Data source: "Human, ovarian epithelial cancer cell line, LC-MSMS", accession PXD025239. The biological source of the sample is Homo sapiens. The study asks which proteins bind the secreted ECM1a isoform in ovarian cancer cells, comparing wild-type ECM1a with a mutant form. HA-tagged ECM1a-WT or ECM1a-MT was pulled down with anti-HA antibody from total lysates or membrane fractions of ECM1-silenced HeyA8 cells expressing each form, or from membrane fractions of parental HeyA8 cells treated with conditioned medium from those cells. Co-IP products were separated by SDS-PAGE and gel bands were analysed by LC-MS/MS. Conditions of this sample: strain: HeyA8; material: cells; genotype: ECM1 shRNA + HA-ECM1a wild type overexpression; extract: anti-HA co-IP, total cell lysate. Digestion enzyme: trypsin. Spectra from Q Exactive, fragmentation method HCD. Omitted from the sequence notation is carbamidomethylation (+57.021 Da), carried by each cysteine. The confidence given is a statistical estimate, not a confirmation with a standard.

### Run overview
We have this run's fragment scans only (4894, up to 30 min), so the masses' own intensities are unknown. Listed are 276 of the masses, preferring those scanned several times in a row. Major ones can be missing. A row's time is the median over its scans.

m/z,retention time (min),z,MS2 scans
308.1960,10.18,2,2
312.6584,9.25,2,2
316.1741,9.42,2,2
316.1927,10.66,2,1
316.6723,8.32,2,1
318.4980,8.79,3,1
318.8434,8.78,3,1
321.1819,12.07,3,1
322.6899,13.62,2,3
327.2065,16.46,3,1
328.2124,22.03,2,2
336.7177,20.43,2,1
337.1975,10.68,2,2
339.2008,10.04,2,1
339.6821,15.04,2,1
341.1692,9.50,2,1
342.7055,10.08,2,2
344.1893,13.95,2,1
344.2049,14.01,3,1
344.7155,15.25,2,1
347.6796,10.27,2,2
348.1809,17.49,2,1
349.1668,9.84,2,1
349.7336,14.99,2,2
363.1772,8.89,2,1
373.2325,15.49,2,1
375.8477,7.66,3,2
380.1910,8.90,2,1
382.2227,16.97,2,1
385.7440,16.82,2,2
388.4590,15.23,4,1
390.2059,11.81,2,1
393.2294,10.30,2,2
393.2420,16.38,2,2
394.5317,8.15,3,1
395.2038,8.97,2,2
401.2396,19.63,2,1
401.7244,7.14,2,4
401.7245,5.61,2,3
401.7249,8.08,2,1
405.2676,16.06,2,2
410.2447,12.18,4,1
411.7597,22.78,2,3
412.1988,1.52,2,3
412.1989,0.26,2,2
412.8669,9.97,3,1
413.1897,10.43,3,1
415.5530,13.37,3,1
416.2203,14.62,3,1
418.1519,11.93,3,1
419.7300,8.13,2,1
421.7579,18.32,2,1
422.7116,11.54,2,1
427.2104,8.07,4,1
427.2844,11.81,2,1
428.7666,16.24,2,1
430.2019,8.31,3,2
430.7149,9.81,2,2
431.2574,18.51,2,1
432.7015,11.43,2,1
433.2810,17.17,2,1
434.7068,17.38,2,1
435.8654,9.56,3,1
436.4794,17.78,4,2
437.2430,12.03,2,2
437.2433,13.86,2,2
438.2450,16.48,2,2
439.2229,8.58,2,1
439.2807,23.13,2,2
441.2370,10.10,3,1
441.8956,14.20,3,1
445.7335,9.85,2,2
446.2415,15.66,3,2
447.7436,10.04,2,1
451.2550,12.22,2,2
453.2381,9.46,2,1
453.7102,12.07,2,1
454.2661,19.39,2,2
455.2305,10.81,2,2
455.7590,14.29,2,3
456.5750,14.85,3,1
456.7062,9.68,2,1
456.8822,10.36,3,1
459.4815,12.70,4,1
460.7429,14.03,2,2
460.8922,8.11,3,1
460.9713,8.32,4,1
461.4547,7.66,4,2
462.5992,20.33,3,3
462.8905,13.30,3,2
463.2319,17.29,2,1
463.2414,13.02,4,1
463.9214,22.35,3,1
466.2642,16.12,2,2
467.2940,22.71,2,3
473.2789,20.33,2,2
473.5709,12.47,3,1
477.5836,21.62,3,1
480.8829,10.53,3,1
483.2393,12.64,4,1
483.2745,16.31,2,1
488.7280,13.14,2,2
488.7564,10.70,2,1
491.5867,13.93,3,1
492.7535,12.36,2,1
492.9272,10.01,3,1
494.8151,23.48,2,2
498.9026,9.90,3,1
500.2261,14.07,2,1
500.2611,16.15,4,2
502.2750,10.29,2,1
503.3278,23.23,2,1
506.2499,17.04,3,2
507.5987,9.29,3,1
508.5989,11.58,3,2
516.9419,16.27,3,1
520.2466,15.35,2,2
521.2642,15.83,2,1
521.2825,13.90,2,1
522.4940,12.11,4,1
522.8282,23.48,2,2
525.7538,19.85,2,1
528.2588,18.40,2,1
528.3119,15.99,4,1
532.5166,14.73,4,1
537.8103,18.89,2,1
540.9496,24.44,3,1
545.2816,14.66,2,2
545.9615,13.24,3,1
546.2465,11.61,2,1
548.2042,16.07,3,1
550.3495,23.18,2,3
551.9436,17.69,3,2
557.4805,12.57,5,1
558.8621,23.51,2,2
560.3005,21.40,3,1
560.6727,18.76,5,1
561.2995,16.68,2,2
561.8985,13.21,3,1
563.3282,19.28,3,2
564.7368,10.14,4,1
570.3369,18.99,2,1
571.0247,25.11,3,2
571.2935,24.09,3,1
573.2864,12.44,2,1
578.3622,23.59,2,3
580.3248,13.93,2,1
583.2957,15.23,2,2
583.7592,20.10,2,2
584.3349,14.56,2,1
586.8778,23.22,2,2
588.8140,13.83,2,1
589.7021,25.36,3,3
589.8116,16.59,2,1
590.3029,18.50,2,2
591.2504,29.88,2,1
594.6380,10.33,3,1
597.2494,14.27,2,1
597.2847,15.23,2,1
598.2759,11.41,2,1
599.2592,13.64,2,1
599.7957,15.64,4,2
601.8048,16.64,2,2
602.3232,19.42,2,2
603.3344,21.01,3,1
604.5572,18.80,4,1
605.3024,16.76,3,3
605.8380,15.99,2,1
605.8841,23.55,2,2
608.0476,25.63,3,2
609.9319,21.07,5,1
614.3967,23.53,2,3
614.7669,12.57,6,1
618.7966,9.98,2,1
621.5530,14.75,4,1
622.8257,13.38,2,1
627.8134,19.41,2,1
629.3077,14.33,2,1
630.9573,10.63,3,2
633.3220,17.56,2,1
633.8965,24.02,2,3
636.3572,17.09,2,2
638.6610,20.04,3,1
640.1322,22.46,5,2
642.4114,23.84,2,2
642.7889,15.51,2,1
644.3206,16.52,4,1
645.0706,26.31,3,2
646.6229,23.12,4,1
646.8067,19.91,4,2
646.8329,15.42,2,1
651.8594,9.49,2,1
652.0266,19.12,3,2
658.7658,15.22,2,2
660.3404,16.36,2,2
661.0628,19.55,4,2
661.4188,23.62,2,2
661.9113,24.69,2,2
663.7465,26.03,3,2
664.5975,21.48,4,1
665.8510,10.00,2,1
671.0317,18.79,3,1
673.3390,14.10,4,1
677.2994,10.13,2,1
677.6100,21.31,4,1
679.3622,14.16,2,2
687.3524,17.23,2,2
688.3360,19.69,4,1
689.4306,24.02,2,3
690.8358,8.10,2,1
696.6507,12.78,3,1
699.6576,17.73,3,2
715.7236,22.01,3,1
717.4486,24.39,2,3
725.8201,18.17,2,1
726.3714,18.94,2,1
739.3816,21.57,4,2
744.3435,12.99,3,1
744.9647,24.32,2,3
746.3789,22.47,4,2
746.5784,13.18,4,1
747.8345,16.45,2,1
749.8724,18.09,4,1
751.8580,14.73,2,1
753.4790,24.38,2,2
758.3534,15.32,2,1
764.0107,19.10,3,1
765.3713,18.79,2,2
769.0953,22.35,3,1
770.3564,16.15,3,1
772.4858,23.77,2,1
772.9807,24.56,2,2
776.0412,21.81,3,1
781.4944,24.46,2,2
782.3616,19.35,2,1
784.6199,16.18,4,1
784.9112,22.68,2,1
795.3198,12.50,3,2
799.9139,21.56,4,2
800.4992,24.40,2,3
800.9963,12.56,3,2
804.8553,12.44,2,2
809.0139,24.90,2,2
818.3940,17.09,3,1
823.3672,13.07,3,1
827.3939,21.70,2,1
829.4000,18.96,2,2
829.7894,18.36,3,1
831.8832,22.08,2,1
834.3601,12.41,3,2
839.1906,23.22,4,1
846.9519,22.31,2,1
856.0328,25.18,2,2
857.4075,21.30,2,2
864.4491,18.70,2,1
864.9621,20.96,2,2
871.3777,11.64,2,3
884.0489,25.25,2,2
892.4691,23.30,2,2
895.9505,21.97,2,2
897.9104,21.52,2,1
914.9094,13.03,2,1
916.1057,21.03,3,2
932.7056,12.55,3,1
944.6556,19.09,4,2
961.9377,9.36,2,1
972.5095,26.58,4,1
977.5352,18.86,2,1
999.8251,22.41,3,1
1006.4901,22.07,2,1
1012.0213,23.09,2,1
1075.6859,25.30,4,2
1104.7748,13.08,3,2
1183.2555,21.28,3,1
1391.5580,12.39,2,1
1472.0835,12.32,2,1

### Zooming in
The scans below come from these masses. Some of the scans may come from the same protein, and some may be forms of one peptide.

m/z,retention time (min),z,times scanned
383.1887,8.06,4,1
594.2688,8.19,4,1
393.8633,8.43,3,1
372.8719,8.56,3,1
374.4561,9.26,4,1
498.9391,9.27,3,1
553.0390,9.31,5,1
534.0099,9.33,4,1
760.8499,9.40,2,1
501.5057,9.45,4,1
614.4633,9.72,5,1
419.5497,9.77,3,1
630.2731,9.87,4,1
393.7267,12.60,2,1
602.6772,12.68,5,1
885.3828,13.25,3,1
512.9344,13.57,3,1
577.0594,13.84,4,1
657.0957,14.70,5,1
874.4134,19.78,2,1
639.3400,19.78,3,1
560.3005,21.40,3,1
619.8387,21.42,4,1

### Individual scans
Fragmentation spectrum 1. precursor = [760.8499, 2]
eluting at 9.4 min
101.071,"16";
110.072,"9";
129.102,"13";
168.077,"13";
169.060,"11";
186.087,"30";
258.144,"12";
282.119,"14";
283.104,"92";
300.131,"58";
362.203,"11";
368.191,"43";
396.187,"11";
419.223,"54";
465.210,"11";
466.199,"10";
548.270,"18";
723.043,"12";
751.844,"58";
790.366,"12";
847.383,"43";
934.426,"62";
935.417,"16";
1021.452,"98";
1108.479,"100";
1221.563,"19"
Call: QGNLSSSGNQEGSQK (secure)
Matched peaks: y3 at 362.20, y4 at 419.22, y5 at 548.27, y7 at 790.37, y8 at 847.38, y9 at 934.43, y10 at 1021.45, y11 at 1108.48, y12 at 1221.56, b2 at 186.09, b3 at 300.13, y1-H2O at 129.10, y2-NH3 at 258.14, b2-H2O at 168.08, b2-NH3 at 169.06, b3-H2O at 282.12, b3-NH3 at 283.10, b4-NH3 at 396.19, a1 at 101.07, parent-H2O++ at 751.84

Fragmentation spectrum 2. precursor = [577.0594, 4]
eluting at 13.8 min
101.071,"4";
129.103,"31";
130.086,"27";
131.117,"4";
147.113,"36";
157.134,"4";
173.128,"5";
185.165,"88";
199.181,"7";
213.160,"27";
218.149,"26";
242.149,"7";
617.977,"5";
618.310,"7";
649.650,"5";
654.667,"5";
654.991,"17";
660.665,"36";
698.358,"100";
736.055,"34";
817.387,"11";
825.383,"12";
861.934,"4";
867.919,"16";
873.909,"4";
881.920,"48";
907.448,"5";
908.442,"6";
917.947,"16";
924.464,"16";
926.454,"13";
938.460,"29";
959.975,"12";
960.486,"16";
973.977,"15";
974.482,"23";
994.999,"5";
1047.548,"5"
Call: no peptide assigned

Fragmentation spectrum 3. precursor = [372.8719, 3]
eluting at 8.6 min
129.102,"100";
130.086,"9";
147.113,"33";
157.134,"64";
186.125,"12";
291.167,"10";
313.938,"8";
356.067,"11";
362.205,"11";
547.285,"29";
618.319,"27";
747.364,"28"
Call: AIGKEAGGAAGSK (secure)
Matched peaks: y1 at 147.11, y3 at 291.17, y4 at 362.21, y7 at 547.29, y8 at 618.32, y9 at 747.36, y1-H2O at 129.10, y1-NH3 at 130.09, a2 at 157.13, internal-GK at 186.13

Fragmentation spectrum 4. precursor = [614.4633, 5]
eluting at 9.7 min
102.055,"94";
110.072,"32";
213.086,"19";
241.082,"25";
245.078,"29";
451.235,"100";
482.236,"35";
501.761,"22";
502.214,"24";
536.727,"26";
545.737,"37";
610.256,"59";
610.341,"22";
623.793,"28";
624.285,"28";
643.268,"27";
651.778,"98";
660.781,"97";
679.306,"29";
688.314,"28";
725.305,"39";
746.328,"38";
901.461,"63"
Call: GHRHQEEESETEEDEEDTPGHKSGYR (probable)
Matched peaks: y4 at 482.24, y8 at 901.46, y8++ at 451.24, y9++ at 501.76, y11++ at 623.79, y12++ at 688.31, b8++ at 502.21, b9++ at 545.74, b10++ at 610.26, b11++ at 660.78, b12++ at 725.31, y12-H2O++ at 679.31, b9-H2O++ at 536.73, b11-H2O++ at 651.78, internal-ED at 245.08, imm(E) at 102.06, imm(H) at 110.07

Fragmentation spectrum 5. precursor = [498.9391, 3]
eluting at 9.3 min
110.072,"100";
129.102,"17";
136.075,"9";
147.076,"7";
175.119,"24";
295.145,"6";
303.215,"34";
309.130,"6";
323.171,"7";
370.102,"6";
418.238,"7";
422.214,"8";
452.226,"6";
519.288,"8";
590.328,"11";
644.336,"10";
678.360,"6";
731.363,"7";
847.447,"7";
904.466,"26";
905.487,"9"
Call: IGNHITKSPEDKR (secure)
Matched peaks: y1 at 175.12, y2 at 303.22, y3 at 418.24, y5 at 644.34, y6 at 731.36, b4 at 422.21, internal-GNH at 309.13, imm(H) at 110.07

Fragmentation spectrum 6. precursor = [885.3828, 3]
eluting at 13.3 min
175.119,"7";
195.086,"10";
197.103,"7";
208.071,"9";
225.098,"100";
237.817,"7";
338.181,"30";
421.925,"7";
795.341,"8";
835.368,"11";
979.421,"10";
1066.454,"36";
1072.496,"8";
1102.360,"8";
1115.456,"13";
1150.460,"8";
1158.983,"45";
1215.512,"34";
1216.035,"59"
Call: SHISPSRESGEEYESGSGSNSWER (probable)
Matched peaks: y1 at 175.12, y7 at 835.37, y9 at 979.42, y10 at 1066.45, y20++ at 1115.46, y21++ at 1158.98, y22++ at 1215.51, b2 at 225.10, b3 at 338.18, y21-NH3++ at 1150.46, a2 at 197.10

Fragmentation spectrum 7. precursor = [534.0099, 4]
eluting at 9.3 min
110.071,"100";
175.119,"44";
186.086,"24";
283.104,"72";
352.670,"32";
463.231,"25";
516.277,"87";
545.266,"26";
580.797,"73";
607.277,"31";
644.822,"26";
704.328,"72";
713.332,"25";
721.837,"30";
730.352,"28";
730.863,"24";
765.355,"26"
Call: QGNLSSSGNQEGSQKRYHR (probable)
Matched peaks: y1 at 175.12, y8++ at 516.28, y9++ at 580.80, y10++ at 644.82, y12++ at 730.35, y14+++ at 545.27, b2 at 186.09, y12-NH3++ at 721.84, y13-NH3++ at 765.36, b3-NH3 at 283.10, b8-H2O at 713.33, imm(H) at 110.07

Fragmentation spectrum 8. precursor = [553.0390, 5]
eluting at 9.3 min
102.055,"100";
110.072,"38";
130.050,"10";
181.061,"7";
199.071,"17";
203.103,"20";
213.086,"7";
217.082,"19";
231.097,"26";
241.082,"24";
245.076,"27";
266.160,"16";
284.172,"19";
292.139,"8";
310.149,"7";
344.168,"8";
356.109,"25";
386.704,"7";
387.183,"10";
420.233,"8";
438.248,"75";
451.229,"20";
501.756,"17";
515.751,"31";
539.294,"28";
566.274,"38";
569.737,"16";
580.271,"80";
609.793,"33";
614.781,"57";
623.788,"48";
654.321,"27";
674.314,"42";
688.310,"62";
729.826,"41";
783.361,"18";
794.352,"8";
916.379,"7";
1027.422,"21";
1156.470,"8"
Call: RGHRHQEEESETEEDEEDTPGHK (secure)
Matched peaks: y2 at 284.17, y4 at 438.25, y5 at 539.29, y6 at 654.32, y7 at 783.36, y9 at 1027.42, y10 at 1156.47, b6++ at 386.70, b7++ at 451.23, b8++ at 515.75, b8+++ at 344.17, b9++ at 580.27, b9+++ at 387.18, b10++ at 623.79, b11++ at 688.31, y2-H2O at 266.16, y4-H2O at 420.23, y10-H2O++ at 569.74, b10-H2O++ at 614.78, b12-H2O++ at 729.83, b13-H2O++ at 794.35, b15-H2O++ at 916.38, internal-ES-H2O at 199.07, internal-ET-CO at 203.10, internal-ET-H2O at 213.09, internal-ES at 217.08, internal-ET at 231.10, internal-ED at 245.08, internal-PGH at 292.14, imm(E) at 102.06, imm(H) at 110.07

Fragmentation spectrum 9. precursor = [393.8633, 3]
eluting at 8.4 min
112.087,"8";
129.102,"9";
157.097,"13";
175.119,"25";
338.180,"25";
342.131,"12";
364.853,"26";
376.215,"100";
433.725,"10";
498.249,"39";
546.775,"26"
Call: SPEDKREYR (secure)
Matched peaks: y1 at 175.12, y2 at 338.18, y5++ at 376.22, y6++ at 433.73, y7++ at 498.25, y8++ at 546.78, y8+++ at 364.85, a2 at 157.10, internal-PED at 342.13, imm(R-NH3) at 112.09

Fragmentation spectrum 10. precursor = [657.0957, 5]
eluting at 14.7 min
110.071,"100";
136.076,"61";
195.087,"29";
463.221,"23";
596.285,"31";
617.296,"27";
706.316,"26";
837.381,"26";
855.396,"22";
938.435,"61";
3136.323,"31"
Call: HGSSQVWKHGSYGPAEYDYGHTGYGPSGGSR (uncertain)
Matched peaks: y5 at 463.22, y7 at 617.30, y9 at 837.38, y10 at 938.44, b2 at 195.09, b6 at 596.29, b13++ at 706.32, imm(H) at 110.07, imm(Y) at 136.08

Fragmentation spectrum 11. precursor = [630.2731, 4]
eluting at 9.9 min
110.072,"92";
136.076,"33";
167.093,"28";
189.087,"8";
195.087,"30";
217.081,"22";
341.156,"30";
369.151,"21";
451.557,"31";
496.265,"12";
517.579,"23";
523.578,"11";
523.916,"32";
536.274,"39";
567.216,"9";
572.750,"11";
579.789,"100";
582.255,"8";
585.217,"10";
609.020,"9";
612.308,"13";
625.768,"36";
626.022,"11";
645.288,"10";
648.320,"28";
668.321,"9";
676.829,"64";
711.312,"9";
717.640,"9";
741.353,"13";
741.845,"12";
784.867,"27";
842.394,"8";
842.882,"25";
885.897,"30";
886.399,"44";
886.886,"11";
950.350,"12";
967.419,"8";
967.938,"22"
Call: SSGHSEYSDSEGHSGFSQRPHSR (secure)
Matched peaks: y4 at 496.27, y9++ at 536.27, y10++ at 579.79, y11++ at 648.32, y12++ at 676.83, y12+++ at 451.56, y13++ at 741.35, y14++ at 784.87, y14+++ at 523.58, y16++ at 885.90, y17++ at 967.42, y17+++ at 645.29, b4 at 369.15, b6 at 585.22, b9 at 950.35, y12-NH3++ at 668.32, b6-H2O at 567.22, a4 at 341.16, parent-H2O++++ at 625.77, parent-NH3++++ at 626.02, internal-GH-CO at 167.09, internal-SE-CO at 189.09, internal-GH at 195.09, internal-SE at 217.08, imm(H) at 110.07, imm(Y) at 136.08, y16++ isotope at 886.40

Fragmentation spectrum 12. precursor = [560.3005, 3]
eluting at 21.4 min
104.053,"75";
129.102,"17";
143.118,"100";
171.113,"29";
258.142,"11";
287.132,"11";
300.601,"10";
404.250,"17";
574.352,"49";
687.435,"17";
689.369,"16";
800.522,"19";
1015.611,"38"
Call: GLMSSGMSQLIGLKEK (probable)
Matched peaks: y3 at 404.25, y5 at 574.35, y6 at 687.44, y7 at 800.52, y9 at 1015.61, y13++ at 689.37, b2 at 171.11, y1-H2O at 129.10, y2-H2O at 258.14, a2 at 143.12, imm(M) at 104.05

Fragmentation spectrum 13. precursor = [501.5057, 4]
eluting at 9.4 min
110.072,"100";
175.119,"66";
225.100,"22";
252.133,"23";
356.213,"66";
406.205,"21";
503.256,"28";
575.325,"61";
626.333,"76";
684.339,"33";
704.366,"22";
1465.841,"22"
Call: LGRQGNLSSSGNQEGSQKR (uncertain)
Matched peaks: y1 at 175.12, y5 at 575.33, y6 at 704.37, b6 at 626.33

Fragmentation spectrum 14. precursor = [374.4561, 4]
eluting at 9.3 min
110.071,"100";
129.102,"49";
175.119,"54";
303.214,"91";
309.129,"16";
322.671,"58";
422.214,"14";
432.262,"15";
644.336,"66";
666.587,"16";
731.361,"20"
The same neutral mass as scan 5, at another charge and at about the same time. The peaks in common include scan 5's b4, y1, y2, y5 and y6.
Call: IGNHITKSPEDKR (probable)
Matched peaks: y1 at 175.12, y2 at 303.21, y5 at 644.34, y5++ at 322.67, y6 at 731.36, b4 at 422.21, internal-GNH at 309.13, imm(H) at 110.07

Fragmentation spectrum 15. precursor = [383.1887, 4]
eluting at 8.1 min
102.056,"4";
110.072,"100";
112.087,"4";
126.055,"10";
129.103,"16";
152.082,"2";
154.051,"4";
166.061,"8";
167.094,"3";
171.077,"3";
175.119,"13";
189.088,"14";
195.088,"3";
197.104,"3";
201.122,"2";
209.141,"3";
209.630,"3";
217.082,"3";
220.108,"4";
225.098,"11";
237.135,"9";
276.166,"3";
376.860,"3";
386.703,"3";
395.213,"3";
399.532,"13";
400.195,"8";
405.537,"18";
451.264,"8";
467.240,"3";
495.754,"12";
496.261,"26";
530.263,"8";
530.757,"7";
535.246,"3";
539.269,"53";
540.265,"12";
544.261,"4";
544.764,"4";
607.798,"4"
Call: SEVHSGGSHRPHSR (secure)
Matched peaks: y1 at 175.12, y4 at 496.26, y6++ at 395.21, y8++ at 467.24, y9++ at 495.75, y10++ at 539.27, y11++ at 607.80, y11+++ at 405.54, b2 at 217.08, y6-NH3++ at 386.70, y10-H2O++ at 530.26, y10-NH3++ at 530.76, a2 at 189.09, internal-HS-CO at 197.10, internal-VH-CO at 209.14, internal-HS at 225.10, internal-VH at 237.14, imm(E) at 102.06, imm(H) at 110.07, imm(R-NH3) at 112.09

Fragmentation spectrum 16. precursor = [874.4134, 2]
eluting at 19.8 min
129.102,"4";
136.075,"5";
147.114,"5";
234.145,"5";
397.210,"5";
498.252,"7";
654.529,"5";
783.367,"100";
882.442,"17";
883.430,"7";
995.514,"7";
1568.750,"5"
Call: VGGSSDSYLVPGMTYSK (probable)
Matched peaks: y1 at 147.11, y2 at 234.15, y3 at 397.21, y4 at 498.25, y7 at 783.37, y8 at 882.44, y9 at 995.51, a2 at 129.10, imm(Y) at 136.08

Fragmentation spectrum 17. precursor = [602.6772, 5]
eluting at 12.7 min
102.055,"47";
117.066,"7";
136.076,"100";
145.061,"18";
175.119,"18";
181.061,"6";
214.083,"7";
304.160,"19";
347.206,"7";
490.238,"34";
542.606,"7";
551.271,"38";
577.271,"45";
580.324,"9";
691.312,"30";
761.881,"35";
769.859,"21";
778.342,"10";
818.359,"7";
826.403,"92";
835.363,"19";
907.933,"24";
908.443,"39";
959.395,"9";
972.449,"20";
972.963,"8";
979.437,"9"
Relative to scan 6, this peptide measures about 355.22 Da heavier. The peaks in common include that scan's y1 and y7. Moved by the same mass: scan 6's b2 to 580.32 (b5 here).
Call: INKSHISPSRESGEEYESGSGSNSWER (secure)
Matched peaks: y1 at 175.12, y2 at 304.16, y3 at 490.24, y4 at 577.27, y5 at 691.31, y6 at 778.34, y7 at 835.36, b5 at 580.32, b6++ at 347.21, b14++ at 761.88, b15++ at 826.40, b15+++ at 551.27, b16++ at 907.93, b17++ at 972.45, internal-SG-CO at 117.07, internal-SG at 145.06, imm(E) at 102.06, imm(Y) at 136.08, b16++ isotope at 908.44

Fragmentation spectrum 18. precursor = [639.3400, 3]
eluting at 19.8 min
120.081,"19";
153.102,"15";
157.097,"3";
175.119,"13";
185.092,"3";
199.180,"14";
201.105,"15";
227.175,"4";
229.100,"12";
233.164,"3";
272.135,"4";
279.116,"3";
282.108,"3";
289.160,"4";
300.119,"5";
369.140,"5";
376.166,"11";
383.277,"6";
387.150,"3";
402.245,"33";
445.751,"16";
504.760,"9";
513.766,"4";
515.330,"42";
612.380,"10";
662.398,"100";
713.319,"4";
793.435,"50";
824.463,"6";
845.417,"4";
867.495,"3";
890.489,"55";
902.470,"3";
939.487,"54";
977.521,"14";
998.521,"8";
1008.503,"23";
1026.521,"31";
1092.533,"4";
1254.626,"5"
Call: IIRQEPSDSPMFIINR (secure)
Matched peaks: y1 at 175.12, y2 at 289.16, y3 at 402.25, y4 at 515.33, y5 at 662.40, y6 at 793.44, y7 at 890.49, y7++ at 445.75, y8 at 977.52, y14++ at 845.42, b2 at 227.18, b3 at 383.28, b7 at 824.46, b8 at 939.49, b9 at 1026.52, b9++ at 513.77, b11 at 1254.63, y2-NH3 at 272.14, b9-H2O at 1008.50, b9-H2O++ at 504.76, a2 at 199.18, a9 at 998.52, internal-PS-CO at 157.10, internal-PS at 185.09, internal-PM-CO at 201.11, internal-PM at 229.10, internal-MF at 279.12, internal-PSD-H2O at 282.11, internal-PSD at 300.12, internal-PMF at 376.17, internal-PSDS at 387.15, imm(F) at 120.08

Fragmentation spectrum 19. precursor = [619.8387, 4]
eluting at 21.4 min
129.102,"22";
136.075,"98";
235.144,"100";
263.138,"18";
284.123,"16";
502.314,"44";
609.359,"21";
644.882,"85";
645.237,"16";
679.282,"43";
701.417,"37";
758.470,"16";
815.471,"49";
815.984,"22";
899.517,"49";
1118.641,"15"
Call: YVMGNNPADLLAVDSRTGKLTLK (probable)
Matched peaks: y9++ at 502.31, y10 at 1118.64, y11++ at 609.36, y12++ at 644.88, y13++ at 701.42, y15++ at 815.47, y17++ at 899.52, b2 at 263.14, b6 at 679.28, y1-H2O at 129.10, a2 at 235.14, internal-PAD at 284.12, imm(Y) at 136.08

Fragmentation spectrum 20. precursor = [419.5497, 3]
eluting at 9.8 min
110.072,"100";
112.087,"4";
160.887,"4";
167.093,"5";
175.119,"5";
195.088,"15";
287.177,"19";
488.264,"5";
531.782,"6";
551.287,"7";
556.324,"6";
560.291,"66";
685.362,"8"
Call: HGSSSVELRER (secure)
Matched peaks: y1 at 175.12, y4++ at 287.18, y8++ at 488.26, y9++ at 531.78, y10++ at 560.29, b2 at 195.09, y4-NH3 at 556.32, y5-NH3 at 685.36, y10-H2O++ at 551.29, a2 at 167.09, imm(H) at 110.07, imm(R-NH3) at 112.09

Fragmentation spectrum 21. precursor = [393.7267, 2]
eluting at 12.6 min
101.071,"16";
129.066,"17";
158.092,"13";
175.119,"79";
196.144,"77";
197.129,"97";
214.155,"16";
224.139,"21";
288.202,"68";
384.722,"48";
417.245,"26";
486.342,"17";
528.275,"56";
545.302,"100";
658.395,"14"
Call: AGLQELR (secure)
Matched peaks: y1 at 175.12, y2 at 288.20, y3 at 417.25, y4 at 545.30, b2 at 129.07, y1-NH3 at 158.09, y4-NH3 at 528.28, b3-H2O at 224.14, a2 at 101.07, a3 at 214.16, parent-H2O++ at 384.72

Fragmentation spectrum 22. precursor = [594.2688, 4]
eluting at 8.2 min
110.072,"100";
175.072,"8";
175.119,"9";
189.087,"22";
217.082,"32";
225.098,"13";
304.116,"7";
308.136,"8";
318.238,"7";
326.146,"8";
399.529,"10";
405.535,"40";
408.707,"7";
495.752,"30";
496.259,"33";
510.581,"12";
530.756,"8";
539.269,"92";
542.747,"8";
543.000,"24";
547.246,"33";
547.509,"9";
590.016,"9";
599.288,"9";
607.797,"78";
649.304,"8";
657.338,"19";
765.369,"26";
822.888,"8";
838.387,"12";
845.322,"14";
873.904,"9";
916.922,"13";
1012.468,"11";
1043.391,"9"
Relative to scan 15, this peptide measures about 844.32 Da heavier. Shared peaks include scan 15's y1, y4, y9++, y10++, y11++ and y11+++.
Call: TSHSESTDSEVHSGGSHRPHSR (secure)
Matched peaks: y1 at 175.12, y4 at 496.26, y9++ at 495.75, y10++ at 539.27, y11++ at 607.80, y11+++ at 405.54, y12++ at 657.34, y14++ at 765.37, y14+++ at 510.58, y15++ at 822.89, y17++ at 916.92, y20++++ at 547.25, b2 at 189.09, b3 at 326.15, b8 at 845.32, y10-NH3++ at 530.76, y11-NH3++ at 599.29, b3-H2O at 308.14, b10-H2O at 1043.39, parent-NH3++++ at 590.02, internal-SE at 217.08, internal-SH at 225.10, internal-SES at 304.12, imm(H) at 110.07

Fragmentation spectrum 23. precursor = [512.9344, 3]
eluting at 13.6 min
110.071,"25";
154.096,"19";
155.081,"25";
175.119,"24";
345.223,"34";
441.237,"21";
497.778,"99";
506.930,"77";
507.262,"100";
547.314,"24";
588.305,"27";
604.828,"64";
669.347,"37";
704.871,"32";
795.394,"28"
Call: QAEDVIRHGADAVR (secure)
Matched peaks: y1 at 175.12, y3 at 345.22, y6 at 588.31, y8++ at 441.24, y9++ at 497.78, y10++ at 547.31, y11++ at 604.83, y12++ at 669.35, y13++ at 704.87, b7-NH3 at 795.39, parent-H2O+++ at 506.93, parent-NH3+++ at 507.26, imm(H) at 110.07

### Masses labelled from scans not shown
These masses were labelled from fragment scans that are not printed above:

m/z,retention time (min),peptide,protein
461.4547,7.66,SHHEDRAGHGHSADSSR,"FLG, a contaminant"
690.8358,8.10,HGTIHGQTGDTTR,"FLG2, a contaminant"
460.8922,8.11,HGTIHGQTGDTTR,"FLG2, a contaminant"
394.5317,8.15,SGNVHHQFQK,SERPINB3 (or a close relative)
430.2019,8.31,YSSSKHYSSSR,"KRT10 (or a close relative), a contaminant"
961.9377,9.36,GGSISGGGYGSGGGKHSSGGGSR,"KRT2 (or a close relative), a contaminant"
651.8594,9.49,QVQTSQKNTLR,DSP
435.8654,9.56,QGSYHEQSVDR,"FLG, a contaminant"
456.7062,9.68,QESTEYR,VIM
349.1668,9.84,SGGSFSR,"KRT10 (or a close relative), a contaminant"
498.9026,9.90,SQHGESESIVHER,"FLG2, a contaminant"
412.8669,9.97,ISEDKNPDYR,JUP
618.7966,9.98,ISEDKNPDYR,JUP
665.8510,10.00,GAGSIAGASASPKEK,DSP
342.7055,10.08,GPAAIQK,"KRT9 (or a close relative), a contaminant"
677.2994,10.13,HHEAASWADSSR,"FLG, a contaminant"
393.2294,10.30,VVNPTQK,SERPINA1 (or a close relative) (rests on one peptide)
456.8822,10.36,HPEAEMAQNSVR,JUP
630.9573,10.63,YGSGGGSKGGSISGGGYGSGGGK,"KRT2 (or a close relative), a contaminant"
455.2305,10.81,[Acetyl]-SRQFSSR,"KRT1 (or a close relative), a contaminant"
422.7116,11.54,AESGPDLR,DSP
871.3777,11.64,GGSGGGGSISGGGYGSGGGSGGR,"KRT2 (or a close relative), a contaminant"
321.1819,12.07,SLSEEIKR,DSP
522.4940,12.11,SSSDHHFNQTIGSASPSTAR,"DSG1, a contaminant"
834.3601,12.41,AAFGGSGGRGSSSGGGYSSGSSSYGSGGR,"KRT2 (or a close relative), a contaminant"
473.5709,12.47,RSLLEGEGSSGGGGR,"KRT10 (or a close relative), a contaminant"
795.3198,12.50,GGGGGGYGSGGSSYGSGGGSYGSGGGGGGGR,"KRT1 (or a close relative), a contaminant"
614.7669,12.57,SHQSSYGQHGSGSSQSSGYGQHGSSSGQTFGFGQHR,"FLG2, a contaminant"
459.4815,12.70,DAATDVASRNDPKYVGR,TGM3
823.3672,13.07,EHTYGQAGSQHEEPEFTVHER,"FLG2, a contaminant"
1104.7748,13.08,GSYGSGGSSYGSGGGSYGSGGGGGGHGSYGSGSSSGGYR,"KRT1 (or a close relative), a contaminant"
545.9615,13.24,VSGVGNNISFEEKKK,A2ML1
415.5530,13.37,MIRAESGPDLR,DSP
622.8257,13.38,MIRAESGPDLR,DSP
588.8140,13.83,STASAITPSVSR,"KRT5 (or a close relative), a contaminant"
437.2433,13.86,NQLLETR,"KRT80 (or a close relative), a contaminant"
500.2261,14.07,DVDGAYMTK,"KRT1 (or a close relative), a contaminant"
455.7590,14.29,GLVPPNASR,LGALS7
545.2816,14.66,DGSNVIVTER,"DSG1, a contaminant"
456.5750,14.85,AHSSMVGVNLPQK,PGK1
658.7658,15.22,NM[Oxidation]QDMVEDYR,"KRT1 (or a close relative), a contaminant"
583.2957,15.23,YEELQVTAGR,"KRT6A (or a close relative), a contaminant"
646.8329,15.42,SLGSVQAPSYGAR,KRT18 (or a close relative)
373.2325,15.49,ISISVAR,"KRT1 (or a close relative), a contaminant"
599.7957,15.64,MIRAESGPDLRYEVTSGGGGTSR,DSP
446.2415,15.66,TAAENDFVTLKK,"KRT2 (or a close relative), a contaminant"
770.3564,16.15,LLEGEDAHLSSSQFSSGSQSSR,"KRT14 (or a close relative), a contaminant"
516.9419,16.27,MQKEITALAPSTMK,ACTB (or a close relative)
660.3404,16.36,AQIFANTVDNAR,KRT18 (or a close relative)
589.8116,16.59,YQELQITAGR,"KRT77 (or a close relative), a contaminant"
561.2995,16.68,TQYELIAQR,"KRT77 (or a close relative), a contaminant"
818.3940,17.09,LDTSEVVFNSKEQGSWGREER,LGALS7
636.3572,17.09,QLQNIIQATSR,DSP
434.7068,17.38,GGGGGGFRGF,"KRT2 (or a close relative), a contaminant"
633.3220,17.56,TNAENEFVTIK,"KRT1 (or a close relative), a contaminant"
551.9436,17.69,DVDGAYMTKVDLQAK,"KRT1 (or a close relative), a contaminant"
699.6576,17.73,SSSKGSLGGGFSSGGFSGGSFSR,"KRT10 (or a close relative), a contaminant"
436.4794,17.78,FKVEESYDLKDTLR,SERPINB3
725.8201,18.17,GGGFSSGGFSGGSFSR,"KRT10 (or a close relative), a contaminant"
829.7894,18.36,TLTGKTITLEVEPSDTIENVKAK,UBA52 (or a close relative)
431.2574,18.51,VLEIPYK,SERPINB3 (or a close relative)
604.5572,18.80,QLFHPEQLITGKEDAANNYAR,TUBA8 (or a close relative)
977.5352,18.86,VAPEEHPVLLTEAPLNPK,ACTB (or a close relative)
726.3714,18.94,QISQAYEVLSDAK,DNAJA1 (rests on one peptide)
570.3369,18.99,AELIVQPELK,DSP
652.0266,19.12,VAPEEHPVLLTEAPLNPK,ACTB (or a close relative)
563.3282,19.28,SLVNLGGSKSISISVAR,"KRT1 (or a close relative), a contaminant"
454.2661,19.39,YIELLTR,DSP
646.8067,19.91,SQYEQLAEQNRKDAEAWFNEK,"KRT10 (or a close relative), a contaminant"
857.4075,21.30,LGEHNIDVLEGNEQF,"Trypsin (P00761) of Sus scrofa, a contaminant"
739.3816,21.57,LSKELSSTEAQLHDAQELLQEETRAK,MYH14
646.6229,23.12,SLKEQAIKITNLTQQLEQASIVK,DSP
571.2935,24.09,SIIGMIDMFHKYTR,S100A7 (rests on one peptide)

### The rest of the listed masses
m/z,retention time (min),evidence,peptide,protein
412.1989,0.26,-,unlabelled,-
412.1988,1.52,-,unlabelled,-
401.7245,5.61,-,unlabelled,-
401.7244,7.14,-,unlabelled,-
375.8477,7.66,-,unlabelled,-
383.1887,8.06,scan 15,SEVHSGGSHRPHSR,"FLG2, a contaminant"
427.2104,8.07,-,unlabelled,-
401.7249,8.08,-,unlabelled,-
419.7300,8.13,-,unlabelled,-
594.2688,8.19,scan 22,TSHSESTDSEVHSGGSHRPHSR,"FLG2, a contaminant"
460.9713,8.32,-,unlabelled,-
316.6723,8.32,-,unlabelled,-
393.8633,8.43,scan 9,SPEDKREYR,IDE
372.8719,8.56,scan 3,AIGKEAGGAAGSK,DMKN
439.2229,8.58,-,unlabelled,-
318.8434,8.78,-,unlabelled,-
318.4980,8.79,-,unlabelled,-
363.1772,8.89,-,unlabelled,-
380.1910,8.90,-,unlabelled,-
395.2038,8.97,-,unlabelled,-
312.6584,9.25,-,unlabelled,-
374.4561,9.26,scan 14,IGNHITKSPEDKR,IDE
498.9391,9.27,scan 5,IGNHITKSPEDKR,IDE
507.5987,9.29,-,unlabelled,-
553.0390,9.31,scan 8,RGHRHQEEESETEEDEEDTPGHK,"FLG2, a contaminant"
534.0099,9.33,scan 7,QGNLSSSGNQEGSQKRYHR,"FLG2, a contaminant"
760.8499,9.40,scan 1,QGNLSSSGNQEGSQK,"FLG2, a contaminant"
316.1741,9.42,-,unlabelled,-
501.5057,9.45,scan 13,LGRQGNLSSSGNQEGSQKR (uncertain),"FLG2, a contaminant, if the peptide is right"
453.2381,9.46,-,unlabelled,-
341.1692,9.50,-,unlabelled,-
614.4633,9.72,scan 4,GHRHQEEESETEEDEEDTPGHKSGYR,"FLG2, a contaminant"
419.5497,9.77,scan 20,HGSSSVELRER,"FLG2, a contaminant"
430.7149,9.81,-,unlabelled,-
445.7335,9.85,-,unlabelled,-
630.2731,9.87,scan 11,SSGHSEYSDSEGHSGFSQRPHSR,"FLG2, a contaminant"
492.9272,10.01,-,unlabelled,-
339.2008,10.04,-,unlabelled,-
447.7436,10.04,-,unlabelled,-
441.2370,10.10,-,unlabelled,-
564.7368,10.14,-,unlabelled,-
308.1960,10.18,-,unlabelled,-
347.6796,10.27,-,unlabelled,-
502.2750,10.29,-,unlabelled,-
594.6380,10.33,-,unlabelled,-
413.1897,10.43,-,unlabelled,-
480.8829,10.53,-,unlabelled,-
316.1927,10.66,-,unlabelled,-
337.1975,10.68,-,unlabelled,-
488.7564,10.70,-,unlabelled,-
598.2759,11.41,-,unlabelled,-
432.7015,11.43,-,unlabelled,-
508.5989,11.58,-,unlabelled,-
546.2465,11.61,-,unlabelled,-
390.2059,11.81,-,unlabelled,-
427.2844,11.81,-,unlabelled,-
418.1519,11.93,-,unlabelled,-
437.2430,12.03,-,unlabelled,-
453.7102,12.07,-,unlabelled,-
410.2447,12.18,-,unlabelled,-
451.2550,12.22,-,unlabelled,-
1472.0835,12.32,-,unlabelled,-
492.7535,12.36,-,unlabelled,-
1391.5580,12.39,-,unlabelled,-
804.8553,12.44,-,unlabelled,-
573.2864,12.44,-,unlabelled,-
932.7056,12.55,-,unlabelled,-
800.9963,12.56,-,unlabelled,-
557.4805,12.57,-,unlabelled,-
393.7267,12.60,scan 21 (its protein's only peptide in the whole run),AGLQELR,NDRG4 (or a close relative) (rests on one peptide)
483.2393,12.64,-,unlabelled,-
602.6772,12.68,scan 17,INKSHISPSRESGEEYESGSGSNSWER,"FLG2, a contaminant"
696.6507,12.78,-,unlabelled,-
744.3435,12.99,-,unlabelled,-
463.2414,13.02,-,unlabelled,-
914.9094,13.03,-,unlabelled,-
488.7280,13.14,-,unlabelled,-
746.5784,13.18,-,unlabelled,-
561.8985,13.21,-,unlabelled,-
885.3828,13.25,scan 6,SHISPSRESGEEYESGSGSNSWER,"FLG2, a contaminant"
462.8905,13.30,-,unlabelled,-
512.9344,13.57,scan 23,QAEDVIRHGADAVR,DMKN
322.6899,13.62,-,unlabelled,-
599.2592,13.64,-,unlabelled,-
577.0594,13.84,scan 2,unlabelled,-
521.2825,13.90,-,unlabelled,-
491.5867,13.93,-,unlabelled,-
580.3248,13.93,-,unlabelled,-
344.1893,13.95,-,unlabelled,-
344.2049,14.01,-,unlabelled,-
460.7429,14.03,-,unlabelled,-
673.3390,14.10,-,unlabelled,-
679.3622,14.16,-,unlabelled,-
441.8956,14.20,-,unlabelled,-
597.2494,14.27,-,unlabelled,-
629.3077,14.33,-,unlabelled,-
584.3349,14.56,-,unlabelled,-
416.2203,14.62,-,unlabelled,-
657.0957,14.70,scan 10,HGSSQVWKHGSYGPAEYDYGHTGYGPSGGSR (uncertain),"FLG2, a contaminant, if the peptide is right"
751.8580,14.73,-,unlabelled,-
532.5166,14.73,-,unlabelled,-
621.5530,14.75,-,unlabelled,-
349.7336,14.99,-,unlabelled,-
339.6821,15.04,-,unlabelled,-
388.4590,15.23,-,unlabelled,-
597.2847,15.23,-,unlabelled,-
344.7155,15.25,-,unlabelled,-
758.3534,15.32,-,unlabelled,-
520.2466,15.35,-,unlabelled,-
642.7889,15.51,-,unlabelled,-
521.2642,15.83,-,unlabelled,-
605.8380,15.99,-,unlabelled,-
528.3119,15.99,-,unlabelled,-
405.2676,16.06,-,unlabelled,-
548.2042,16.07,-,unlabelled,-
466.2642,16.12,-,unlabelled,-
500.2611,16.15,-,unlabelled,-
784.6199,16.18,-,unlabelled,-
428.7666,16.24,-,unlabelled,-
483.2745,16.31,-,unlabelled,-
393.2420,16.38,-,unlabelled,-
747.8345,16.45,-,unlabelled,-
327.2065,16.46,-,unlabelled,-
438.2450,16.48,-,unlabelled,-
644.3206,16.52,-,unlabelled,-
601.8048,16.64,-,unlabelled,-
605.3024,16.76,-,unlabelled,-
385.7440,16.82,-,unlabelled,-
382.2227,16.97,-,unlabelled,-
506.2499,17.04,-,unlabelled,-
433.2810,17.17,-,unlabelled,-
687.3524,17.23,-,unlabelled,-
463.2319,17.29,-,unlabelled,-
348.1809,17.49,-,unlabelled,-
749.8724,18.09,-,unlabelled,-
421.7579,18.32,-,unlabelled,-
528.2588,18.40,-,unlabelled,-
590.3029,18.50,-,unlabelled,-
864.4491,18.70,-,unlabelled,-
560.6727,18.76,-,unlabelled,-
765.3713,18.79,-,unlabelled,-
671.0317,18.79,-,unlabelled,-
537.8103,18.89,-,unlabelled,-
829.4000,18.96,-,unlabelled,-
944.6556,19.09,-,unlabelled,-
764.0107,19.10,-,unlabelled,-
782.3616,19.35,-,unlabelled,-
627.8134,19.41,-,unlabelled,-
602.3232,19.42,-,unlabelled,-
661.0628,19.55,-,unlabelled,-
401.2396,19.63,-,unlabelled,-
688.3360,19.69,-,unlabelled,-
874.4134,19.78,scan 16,VGGSSDSYLVPGMTYSK,"CDSN, a contaminant"
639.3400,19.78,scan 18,IIRQEPSDSPMFIINR,"DSG1, a contaminant"
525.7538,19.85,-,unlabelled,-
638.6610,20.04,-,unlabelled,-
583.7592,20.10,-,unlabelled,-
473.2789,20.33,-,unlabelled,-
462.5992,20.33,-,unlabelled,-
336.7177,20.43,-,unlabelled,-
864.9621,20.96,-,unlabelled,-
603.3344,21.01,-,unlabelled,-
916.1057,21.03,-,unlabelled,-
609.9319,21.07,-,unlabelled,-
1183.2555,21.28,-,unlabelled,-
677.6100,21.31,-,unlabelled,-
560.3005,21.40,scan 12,GLMSSGMSQLIGLKEK,PKP1
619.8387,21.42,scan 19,YVMGNNPADLLAVDSRTGKLTLK,"DSG1, a contaminant"
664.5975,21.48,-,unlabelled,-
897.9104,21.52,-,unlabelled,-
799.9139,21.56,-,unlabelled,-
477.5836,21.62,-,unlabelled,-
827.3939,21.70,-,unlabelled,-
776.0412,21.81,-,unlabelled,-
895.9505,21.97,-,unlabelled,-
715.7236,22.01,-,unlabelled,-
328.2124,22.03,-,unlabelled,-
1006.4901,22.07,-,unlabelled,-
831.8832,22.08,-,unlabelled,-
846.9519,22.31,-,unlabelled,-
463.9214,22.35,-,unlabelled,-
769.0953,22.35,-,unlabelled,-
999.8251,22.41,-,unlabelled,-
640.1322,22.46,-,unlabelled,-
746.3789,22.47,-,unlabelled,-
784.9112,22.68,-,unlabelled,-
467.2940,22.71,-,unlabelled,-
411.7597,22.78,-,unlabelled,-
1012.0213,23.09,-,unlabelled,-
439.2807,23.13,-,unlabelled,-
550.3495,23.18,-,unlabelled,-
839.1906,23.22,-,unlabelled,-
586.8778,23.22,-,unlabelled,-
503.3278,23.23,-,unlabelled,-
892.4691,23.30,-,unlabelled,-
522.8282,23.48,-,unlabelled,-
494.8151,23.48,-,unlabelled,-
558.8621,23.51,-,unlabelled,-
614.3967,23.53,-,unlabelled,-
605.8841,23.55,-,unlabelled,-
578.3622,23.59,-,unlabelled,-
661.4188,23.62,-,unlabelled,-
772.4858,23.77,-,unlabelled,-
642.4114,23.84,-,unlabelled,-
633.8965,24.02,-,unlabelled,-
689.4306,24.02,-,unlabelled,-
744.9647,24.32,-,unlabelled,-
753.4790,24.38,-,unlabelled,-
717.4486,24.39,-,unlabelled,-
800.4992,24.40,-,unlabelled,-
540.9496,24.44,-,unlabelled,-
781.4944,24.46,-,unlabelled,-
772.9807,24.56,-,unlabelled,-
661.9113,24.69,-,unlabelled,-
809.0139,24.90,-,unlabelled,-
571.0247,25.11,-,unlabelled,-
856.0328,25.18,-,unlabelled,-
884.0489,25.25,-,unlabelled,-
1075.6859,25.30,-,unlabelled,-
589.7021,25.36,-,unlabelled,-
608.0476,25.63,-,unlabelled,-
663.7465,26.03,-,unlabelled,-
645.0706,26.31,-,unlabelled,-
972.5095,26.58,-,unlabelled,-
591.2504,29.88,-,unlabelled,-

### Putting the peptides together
- Scans 1, 4, 6, 7, 8, 11, 15, 17, 20 and 22: 10 peptides of Filaggrin-2 (FLG2, Q5D862), a common contaminant. These scans cover residues 104-130, 165-183, 197-234, 1574-1595 and 1800-1822 of its 2391 residues. Scans 10 and 13 may belong here too.
- Scans 3 and 23: 2 peptides of Dermokine (DMKN, Q6E0U4). These scans cover residues 54-66 and 116-129 of its 476 residues.
- Scans 5, 9 and 14: 2 peptides of Insulin-degrading enzyme (IDE, P14735). These scans cover residues 50-65 of its 1019 residues.
- Scans 18 and 19: 2 peptides of Desmoglein-1 (DSG1, Q02413), a common contaminant. These scans cover residues 198-213 and 423-445 of its 1049 residues.